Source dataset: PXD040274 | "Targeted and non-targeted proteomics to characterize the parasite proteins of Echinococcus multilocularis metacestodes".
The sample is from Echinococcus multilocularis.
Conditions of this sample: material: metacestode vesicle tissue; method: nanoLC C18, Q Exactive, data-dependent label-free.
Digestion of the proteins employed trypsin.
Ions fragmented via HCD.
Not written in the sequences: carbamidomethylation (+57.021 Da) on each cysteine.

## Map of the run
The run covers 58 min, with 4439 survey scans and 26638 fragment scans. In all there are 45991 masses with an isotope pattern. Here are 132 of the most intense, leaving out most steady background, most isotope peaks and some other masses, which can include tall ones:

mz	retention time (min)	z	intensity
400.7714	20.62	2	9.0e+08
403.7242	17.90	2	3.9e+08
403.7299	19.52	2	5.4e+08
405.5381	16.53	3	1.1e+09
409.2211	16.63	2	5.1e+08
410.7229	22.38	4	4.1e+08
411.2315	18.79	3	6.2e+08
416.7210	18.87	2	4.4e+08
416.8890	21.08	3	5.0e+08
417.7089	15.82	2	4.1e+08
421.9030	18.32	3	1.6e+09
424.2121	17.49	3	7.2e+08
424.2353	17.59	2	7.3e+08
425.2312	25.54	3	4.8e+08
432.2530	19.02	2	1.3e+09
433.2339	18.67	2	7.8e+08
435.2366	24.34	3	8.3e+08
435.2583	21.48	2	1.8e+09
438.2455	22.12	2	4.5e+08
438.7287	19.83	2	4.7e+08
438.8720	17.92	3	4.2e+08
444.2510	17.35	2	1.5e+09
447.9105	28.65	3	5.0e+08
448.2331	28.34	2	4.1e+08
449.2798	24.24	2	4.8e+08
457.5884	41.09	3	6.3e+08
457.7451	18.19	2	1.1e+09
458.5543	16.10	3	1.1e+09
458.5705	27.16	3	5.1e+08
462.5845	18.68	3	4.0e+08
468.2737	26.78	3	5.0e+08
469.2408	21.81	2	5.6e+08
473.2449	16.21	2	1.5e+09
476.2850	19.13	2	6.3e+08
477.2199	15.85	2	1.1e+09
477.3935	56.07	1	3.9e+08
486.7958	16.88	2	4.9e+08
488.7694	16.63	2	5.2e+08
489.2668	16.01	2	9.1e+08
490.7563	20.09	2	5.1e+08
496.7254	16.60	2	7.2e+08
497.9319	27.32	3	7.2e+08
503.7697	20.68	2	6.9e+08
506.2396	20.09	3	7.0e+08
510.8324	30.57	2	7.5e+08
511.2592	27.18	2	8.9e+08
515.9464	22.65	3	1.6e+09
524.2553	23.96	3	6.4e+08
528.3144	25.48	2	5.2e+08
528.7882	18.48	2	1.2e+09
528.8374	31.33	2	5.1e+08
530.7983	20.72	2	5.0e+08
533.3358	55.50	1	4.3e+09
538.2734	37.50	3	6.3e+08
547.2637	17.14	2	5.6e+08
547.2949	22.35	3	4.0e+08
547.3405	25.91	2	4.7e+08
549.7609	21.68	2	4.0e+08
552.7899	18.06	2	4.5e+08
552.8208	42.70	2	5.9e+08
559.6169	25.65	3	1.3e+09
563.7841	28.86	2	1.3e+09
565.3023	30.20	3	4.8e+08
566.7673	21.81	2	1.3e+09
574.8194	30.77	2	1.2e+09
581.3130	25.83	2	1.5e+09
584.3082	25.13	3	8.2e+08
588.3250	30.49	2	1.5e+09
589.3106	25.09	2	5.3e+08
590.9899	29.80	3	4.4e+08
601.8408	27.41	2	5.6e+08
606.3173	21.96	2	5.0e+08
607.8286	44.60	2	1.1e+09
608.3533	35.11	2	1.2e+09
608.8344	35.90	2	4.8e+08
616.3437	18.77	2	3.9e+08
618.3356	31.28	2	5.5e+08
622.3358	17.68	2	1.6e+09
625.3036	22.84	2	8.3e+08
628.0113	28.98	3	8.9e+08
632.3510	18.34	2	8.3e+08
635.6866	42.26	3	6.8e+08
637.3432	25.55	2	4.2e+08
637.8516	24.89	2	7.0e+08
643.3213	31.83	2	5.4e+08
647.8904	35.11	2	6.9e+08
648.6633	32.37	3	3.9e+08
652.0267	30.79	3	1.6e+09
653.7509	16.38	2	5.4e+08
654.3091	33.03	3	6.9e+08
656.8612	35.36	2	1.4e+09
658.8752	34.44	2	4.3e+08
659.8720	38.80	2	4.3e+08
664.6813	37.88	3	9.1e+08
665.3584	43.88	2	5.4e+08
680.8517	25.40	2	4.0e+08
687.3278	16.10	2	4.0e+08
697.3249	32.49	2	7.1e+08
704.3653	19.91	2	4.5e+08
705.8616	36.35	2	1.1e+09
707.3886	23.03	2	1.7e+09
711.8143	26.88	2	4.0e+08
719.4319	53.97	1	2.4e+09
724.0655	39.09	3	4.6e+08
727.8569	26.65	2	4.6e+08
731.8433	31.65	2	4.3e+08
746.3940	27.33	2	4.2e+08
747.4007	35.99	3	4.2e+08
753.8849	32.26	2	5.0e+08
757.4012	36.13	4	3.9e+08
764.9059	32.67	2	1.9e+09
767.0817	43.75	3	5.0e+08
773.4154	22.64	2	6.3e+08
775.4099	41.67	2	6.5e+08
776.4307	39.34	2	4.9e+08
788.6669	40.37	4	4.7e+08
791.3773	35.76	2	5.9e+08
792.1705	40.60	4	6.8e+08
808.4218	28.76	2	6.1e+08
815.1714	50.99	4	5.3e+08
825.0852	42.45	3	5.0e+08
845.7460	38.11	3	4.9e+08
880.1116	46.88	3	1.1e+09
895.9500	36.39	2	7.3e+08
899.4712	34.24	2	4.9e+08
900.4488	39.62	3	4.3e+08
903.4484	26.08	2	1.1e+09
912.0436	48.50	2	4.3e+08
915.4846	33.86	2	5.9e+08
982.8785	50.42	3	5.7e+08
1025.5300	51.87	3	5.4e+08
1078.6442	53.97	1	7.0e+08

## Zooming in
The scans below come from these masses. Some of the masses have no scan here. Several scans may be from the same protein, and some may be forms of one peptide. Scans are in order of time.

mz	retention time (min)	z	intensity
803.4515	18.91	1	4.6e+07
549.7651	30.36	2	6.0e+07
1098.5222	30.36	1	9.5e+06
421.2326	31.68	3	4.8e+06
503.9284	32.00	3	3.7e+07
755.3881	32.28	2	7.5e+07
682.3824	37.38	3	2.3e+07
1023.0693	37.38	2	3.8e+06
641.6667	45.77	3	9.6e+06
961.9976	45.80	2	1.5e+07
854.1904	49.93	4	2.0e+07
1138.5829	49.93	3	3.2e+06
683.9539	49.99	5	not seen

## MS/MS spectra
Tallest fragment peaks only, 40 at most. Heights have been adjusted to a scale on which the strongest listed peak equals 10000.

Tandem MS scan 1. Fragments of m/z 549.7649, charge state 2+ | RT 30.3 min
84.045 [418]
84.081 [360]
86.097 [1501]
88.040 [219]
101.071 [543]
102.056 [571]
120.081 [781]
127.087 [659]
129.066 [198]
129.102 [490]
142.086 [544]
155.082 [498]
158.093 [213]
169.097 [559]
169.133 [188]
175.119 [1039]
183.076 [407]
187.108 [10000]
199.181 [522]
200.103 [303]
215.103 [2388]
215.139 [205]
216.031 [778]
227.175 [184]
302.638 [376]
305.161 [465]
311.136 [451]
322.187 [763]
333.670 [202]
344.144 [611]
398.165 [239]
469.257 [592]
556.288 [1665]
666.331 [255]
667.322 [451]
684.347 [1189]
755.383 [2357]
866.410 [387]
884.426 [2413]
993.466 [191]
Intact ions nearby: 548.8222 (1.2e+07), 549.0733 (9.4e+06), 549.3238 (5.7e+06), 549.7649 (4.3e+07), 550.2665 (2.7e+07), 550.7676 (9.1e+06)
Annotation: {"y1 +R": 175.119, "y2 +F": 322.187, "y3 +F": 469.257, "y4 +S": 556.288, "y5 +Q": 684.347, "y6 +A": 755.383, "y7 +E": 884.426, "b2 +DV": 215.103, "b3 +E": 344.144, "y1-NH3": 158.093, "y2-NH3": 305.161, "y5-H2O": 666.331, "y5-NH3": 667.322, "y5-H2O^2": 333.670, "y7-H2O": 866.410, "a1": 88.040, "a2": 187.108, "int(AQ)": 200.103, "E-H2O immonium": 84.045, "Q immonium": 101.071, "E immonium": 102.056, "F immonium": 120.081}
Putative peptide: DVEAQSFFR
Confidence: 99%

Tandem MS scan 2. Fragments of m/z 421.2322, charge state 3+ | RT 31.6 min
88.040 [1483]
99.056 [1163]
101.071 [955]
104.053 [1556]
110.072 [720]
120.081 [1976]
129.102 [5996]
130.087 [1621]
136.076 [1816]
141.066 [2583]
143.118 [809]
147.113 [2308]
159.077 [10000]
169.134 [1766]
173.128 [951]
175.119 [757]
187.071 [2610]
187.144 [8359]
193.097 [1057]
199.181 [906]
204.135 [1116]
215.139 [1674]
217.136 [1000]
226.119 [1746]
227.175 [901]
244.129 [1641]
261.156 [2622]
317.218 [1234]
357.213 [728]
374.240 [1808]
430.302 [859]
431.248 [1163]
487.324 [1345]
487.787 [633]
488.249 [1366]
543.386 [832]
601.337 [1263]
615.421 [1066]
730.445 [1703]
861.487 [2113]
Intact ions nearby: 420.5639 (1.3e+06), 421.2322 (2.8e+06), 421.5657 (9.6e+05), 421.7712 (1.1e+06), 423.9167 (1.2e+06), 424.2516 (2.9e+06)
Annotation: {"y1 +K": 147.113, "y2 +N": 261.156, "y3 +I": 374.240, "y4 +L": 487.324, "y5 +K": 615.421, "y6 +D": 730.445, "y7 +M": 861.487, "y7^2": 431.248, "y8^2 +L": 487.787, "b2 +DA": 187.071, "y1-H2O": 129.102, "y1-NH3": 130.087, "y2-NH3": 244.129, "y3-NH3": 357.213, "a1": 88.040, "a2": 159.077, "int(TL-CO)": 187.144, "int(LI-CO)": 199.181, "int(TL)": 215.139, "int(LI)": 227.175, "M immonium": 104.053}
Putative peptide: DATLMDKLINK
Confidence: 99%

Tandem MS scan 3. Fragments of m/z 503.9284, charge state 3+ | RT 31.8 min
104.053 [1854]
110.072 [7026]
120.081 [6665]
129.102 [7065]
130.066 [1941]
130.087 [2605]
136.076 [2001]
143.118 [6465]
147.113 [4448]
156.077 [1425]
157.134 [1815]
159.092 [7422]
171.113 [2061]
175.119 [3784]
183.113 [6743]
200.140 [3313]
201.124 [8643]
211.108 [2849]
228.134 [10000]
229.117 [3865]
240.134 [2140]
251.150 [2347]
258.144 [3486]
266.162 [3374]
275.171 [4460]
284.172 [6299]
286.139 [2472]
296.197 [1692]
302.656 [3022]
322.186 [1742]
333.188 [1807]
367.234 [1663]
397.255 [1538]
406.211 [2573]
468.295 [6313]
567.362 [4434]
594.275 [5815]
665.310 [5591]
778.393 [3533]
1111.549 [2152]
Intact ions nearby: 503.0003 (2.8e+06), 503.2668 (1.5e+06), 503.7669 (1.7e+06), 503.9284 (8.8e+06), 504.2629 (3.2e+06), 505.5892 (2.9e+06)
Annotation: {"y1 +K": 147.113, "y2 +H": 284.172, "y3 +L": 397.255, "y4 +A": 468.295, "y5 +V": 567.362, "y9": 1111.549, "b2 +LD": 229.117, "b3 +G": 286.139, "y1-H2O": 129.102, "y1-NH3": 130.087, "y2-H2O": 266.162, "b2-H2O": 211.108, "a2": 201.124, "a3": 258.144, "int(GI-CO)": 143.118, "int(GI)": 171.113, "int(LH)": 251.150, "int(ALH)": 322.186, "H immonium": 110.072, "W immonium": 159.092}
Putative peptide: LDGIEDNWVALHK
Confidence: 99%
Another precursor seems to contribute: LNLAGMMGAK (2+, m/z 503.27): b2 228.134, y3 275.171, y4 406.211, y6 594.275, y7 665.310, y8 778.393

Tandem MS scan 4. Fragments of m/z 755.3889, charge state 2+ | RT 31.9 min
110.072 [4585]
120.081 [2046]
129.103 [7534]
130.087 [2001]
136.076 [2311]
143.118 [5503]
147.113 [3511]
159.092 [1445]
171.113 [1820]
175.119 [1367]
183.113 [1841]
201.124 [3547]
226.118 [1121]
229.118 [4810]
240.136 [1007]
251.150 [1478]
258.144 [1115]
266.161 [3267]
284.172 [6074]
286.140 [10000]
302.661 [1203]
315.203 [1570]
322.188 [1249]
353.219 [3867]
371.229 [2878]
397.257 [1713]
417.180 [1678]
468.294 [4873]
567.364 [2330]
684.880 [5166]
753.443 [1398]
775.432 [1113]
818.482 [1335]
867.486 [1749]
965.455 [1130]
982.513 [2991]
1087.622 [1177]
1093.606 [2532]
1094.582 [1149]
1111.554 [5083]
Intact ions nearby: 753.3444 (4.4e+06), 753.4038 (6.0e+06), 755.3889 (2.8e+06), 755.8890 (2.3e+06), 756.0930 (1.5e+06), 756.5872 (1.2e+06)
Same neutral mass as scan 3, at another charge and at about the same time. Recurring here: that scan's b2, b3, y1, y2, y3, y4, y5 and y9.
Annotation: {"y1 +K": 147.113, "y2 +H": 284.172, "y3 +L": 397.257, "y4 +A": 468.294, "y5 +V": 567.364, "y6 +W": 753.443, "y7 +N": 867.486, "y8 +D": 982.513, "y9 +E": 1111.554, "b2 +LD": 229.118, "b3 +G": 286.140, "y1-H2O": 129.103, "y1-NH3": 130.087, "y2-H2O": 266.161, "a2": 201.124, "a3": 258.144, "int(GI-CO)": 143.118, "int(GI)": 171.113, "int(LH)": 251.150, "int(ALH)": 322.188, "H immonium": 110.072, "W immonium": 159.092}
Putative peptide: LDGIEDNWVALHK
Confidence: 99%

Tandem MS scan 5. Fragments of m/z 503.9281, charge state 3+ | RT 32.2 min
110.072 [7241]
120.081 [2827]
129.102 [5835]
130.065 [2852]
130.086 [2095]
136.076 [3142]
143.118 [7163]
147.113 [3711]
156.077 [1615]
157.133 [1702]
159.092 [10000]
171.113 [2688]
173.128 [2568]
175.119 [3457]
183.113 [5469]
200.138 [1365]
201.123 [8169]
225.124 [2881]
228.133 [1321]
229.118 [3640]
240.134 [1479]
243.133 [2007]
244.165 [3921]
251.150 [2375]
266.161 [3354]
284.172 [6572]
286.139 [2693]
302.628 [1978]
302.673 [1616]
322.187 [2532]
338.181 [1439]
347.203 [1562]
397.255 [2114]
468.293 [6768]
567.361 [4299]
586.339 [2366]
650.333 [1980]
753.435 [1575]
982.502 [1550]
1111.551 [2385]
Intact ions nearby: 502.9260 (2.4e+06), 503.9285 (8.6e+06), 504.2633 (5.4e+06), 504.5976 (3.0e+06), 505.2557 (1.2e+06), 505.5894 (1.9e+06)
Same neutral mass as scan 4, at another charge and at about the same time. Shared peaks include scan 4's y1, y2, y3, y4, y5, y6, y8 and y9.
Annotation: {"y1 +K": 147.113, "y2 +H": 284.172, "y3 +L": 397.255, "y4 +A": 468.293, "y5 +V": 567.361, "y6 +W": 753.435, "y8 +DN": 982.502, "y9 +E": 1111.551, "b2 +LD": 229.118, "b3 +G": 286.139, "y1-H2O": 129.102, "y1-NH3": 130.086, "y2-H2O": 266.161, "a2": 201.123, "int(GI-CO)": 143.118, "int(GI)": 171.113, "int(IE-H2O)": 225.124, "int(IE)": 243.133, "int(LH)": 251.150, "int(ALH)": 322.187, "H immonium": 110.072, "W immonium": 159.092}
Putative peptide: LDGIEDNWVALHK
Confidence: 99%

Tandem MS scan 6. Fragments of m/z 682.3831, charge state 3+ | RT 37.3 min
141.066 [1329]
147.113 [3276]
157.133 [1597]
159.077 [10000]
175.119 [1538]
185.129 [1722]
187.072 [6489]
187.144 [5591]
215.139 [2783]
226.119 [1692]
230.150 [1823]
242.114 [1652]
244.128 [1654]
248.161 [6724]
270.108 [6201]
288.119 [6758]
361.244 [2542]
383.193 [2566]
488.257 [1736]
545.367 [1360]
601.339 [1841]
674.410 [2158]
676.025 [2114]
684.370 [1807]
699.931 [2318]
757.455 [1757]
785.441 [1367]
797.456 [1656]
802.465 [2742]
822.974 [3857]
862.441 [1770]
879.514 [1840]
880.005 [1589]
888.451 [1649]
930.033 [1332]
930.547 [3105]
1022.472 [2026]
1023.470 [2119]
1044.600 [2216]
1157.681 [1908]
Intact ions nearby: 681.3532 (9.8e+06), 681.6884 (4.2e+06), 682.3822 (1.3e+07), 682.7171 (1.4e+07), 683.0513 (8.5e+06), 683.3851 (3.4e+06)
Compared with scan 2, this peptide measures about 783.45 Da heavier. The peaks in common include that scan's b2 and y1. Shifted by that mass, divided by the ion's charge: scan 2's y2 to 1044.600 (y9 here), y3 to 1157.681 (y10 here), y7^2 to 822.974 (y14^2 here), y8^2 to 879.514 (y15^2 here).
Annotation: {"y1 +K": 147.113, "y2 +T": 248.161, "y3 +I": 361.244, "y5 +AL": 545.367, "y6 +E": 674.410, "y7 +Q": 802.465, "y8 +K": 930.547, "y9 +N": 1044.600, "y10 +I": 1157.681, "y12^2 +KL": 699.931, "y13^2 +D": 757.455, "y14^2 +M": 822.974, "y15^2 +L": 879.514, "y16^2 +T": 930.033, "b2 +DA": 187.072, "b3 +T": 288.119, "b8": 888.451, "y2-H2O": 230.150, "y7-NH3": 785.441, "b3-H2O": 270.108, "b4-H2O": 383.193, "a2": 159.077, "int(AL-CO)": 157.133, "int(AL)": 185.129, "int(TL-CO)": 187.144, "int(TL)": 215.139, "int(DK)": 244.128, "int(LMDK)": 488.257}
Putative peptide: DATLMDKLINKQEALITK
Confidence: 99%

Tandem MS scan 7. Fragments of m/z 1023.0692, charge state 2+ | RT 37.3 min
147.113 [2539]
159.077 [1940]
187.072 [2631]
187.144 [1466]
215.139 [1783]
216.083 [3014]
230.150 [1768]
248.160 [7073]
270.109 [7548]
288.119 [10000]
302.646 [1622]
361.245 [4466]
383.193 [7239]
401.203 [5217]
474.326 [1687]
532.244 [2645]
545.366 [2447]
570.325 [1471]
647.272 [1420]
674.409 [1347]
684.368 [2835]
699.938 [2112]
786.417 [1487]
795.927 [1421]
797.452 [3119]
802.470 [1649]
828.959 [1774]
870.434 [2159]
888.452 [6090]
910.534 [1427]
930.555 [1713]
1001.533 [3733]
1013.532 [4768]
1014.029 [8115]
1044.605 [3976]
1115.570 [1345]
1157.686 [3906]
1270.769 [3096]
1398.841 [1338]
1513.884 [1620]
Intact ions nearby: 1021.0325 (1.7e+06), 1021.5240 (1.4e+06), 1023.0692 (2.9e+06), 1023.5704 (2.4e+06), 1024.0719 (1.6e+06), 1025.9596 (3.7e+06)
Same neutral mass as scan 6, in a different charge state and at about the same time. Recurring here: that scan's y3, y5, y6, y7, y8, y9, y10 and y12^2.
Annotation: {"y1 +K": 147.113, "y2 +T": 248.160, "y3 +I": 361.245, "y4 +L": 474.326, "y5 +A": 545.366, "y6 +E": 674.409, "y7 +Q": 802.470, "y8 +K": 930.555, "y9 +N": 1044.605, "y10 +I": 1157.686, "y11 +L": 1270.769, "y12^2 +K": 699.938, "y13 +D": 1513.884, "b2 +DA": 187.072, "b3 +T": 288.119, "b4 +L": 401.203, "b5 +M": 532.244, "b6 +D": 647.272, "b8 +KL": 888.452, "b9 +I": 1001.533, "b10 +N": 1115.570, "b14^2": 786.417, "y2-H2O": 230.150, "b3-H2O": 270.109, "b4-H2O": 383.193, "b8-H2O": 870.434, "a2": 159.077, "int(TL-CO)": 187.144, "int(TL)": 215.139}
Putative peptide: DATLMDKLINKQEALITK
Confidence: 99%

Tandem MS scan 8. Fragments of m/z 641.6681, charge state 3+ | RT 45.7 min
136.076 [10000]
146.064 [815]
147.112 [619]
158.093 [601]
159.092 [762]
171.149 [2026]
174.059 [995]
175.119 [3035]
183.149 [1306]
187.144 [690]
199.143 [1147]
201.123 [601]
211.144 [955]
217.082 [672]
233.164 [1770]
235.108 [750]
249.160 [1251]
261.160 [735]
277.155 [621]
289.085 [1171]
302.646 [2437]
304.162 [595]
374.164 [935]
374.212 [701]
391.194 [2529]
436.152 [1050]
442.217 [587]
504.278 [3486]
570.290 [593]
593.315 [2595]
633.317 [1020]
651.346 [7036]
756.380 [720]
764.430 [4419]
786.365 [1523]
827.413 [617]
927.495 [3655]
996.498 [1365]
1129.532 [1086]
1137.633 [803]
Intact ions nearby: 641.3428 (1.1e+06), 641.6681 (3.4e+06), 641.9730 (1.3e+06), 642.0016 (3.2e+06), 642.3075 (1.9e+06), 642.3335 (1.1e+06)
Annotation: {"y1 +R": 175.119, "y2 +E": 304.162, "y3 +S": 391.194, "y4 +L": 504.278, "y5 +F": 651.346, "y6 +L": 764.430, "y7 +Y": 927.495, "y9 +PL": 1137.633, "b2 +VV": 199.143, "b5 +ENQ": 570.290, "b7 +TD": 786.365, "b9 +PL": 996.498, "y1-NH3": 158.093, "y3-NH3": 374.164, "a2": 171.149, "int(PL-CO)": 183.149, "int(LS)": 201.123, "int(PL)": 211.144, "int(TD)": 217.082, "int(LF-CO)": 233.164, "int(LY-CO)": 249.160, "int(LF)": 261.160, "int(LY)": 277.155, "Y immonium": 136.076}
Putative peptide: VVENQTDPLYLFLSER
Confidence: 99%

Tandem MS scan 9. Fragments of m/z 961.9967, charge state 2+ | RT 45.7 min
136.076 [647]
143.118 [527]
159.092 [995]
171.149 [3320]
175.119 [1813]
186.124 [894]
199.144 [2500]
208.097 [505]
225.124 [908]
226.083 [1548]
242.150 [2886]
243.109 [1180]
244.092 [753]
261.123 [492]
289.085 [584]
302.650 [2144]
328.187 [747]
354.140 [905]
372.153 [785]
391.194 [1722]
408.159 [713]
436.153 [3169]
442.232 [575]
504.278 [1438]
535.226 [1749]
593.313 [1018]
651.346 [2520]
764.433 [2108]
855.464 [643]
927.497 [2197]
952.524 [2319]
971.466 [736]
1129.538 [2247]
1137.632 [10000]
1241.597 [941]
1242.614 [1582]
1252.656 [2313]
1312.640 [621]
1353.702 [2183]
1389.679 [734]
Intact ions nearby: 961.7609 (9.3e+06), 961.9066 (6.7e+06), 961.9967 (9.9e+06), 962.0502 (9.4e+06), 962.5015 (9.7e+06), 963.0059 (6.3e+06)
Same neutral mass as scan 8, at another charge and at about the same time. The peaks in common include that scan's b2, y1, y3, y4, y5, y6, y7 and y9.
Annotation: {"y1 +R": 175.119, "y3 +SE": 391.194, "y4 +L": 504.278, "y5 +F": 651.346, "y6 +L": 764.433, "y7 +Y": 927.497, "y9 +PL": 1137.632, "y10 +D": 1252.656, "y11 +T": 1353.702, "b2 +VV": 199.144, "b3 +E": 328.187, "b4 +N": 442.232, "a2": 171.149, "int(EN-H2O)": 226.083, "int(NQ)": 243.109, "int(EN)": 244.092, "int(ENQ-H2O)": 354.140, "int(ENQ)": 372.153, "Y immonium": 136.076}
Putative peptide: VVENQTDPLYLFLSER
Confidence: 99%

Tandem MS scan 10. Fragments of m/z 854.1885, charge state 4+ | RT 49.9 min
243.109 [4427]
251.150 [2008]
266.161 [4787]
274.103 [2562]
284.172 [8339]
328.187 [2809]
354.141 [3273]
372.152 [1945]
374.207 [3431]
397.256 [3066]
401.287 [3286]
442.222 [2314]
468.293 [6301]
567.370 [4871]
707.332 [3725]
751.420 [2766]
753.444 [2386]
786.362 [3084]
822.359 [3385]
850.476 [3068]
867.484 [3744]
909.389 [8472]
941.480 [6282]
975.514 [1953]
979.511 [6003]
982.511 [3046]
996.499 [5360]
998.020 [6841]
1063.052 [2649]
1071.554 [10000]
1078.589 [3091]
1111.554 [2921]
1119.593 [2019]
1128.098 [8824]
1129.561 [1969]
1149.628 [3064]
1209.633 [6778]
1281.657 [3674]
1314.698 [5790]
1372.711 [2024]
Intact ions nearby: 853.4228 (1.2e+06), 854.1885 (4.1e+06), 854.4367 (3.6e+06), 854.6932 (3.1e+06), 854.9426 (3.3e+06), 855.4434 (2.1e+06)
Relative to scan 3, this peptide measures about 1903.96 Da heavier. Shared peaks include scan 3's y2, y3, y4 and y9.
Annotation: {"y2 +HK": 284.172, "y3 +L": 397.256, "y4 +A": 468.293, "y6 +WV": 753.444, "y7 +N": 867.484, "y8 +D": 982.511, "y9 +E": 1111.554, "y11 +GI": 1281.657, "y16^2": 941.480, "y17^2 +L": 998.020, "y18^2 +F": 1071.554, "y19^2 +L": 1128.098, "y20^2 +Y": 1209.633, "y22^2 +PL": 1314.698, "b3 +VVE": 328.187, "b7": 786.362, "b9 +PL": 996.499, "y2-H2O": 266.161, "y18-NH3^2": 1063.052, "y19-NH3^2": 1119.593, "int(NQ)": 243.109, "int(LH)": 251.150, "int(ENQ-H2O)": 354.141, "int(ENQ)": 372.152, "int(PLY)": 374.207}
Putative peptide: VVENQTDPLYLFLSERLDGIEDNWVALHK
Confidence: 99%

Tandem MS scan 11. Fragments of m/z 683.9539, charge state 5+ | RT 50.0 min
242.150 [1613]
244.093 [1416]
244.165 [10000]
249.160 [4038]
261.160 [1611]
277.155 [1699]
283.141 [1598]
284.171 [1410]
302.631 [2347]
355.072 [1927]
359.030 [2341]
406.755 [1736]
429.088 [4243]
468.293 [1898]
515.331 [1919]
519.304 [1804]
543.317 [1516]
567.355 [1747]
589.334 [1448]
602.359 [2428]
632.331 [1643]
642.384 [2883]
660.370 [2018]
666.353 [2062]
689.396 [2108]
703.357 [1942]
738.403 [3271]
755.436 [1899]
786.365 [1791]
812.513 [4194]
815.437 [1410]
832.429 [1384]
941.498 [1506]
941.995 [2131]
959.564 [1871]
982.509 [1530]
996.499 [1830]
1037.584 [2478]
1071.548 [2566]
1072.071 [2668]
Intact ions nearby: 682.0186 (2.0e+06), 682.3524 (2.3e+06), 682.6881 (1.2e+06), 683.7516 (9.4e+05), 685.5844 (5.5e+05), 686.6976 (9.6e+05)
Annotation: {"y2 +HK": 284.171, "y4 +AL": 468.293, "y5 +V": 567.355, "y8 +DNW": 982.509, "y18^2": 1071.548, "b7": 786.365, "b9 +PL": 996.499, "y11-H2O^2": 632.331}
Putative peptide: VVENQTDPLYLFLSERLDGIEDNWVALHK selected as M+2
Confidence: 90%

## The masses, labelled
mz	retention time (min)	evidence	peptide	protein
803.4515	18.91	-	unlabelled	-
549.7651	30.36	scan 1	DVEAQSFFR	Spectrin beta chain (A0A068YF82)
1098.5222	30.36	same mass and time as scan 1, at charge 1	DVEAQSFFR	Spectrin beta chain (A0A068YF82)
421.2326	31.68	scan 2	DATLMDKLINK	Spectrin beta chain (A0A068YF82)
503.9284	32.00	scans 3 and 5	LDGIEDNWVALHK	Spectrin beta chain (A0A068YF82)
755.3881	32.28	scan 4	LDGIEDNWVALHK	Spectrin beta chain (A0A068YF82)
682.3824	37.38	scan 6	DATLMDKLINKQEALITK	Spectrin beta chain (A0A068YF82)
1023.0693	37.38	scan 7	DATLMDKLINKQEALITK	Spectrin beta chain (A0A068YF82)
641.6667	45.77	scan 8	VVENQTDPLYLFLSER	Spectrin beta chain (A0A068YF82)
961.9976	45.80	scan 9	VVENQTDPLYLFLSER	Spectrin beta chain (A0A068YF82)
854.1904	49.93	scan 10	VVENQTDPLYLFLSERLDGIEDNWVALHK	Spectrin beta chain (A0A068YF82)
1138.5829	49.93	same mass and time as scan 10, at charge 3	VVENQTDPLYLFLSERLDGIEDNWVALHK	Spectrin beta chain (A0A068YF82)
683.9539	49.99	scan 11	VVENQTDPLYLFLSERLDGIEDNWVALHK selected as M+2	Spectrin beta chain (A0A068YF82)

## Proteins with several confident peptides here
- Scans 1, 2, 3, 4, 5, 6, 7, 8, 9, 10 and 11: 6 peptides of Spectrin beta chain (EmuJ_000849000, A0A068YF82). These scans cover residues 1120-1148 and 1160-1186 of its 2332 residues.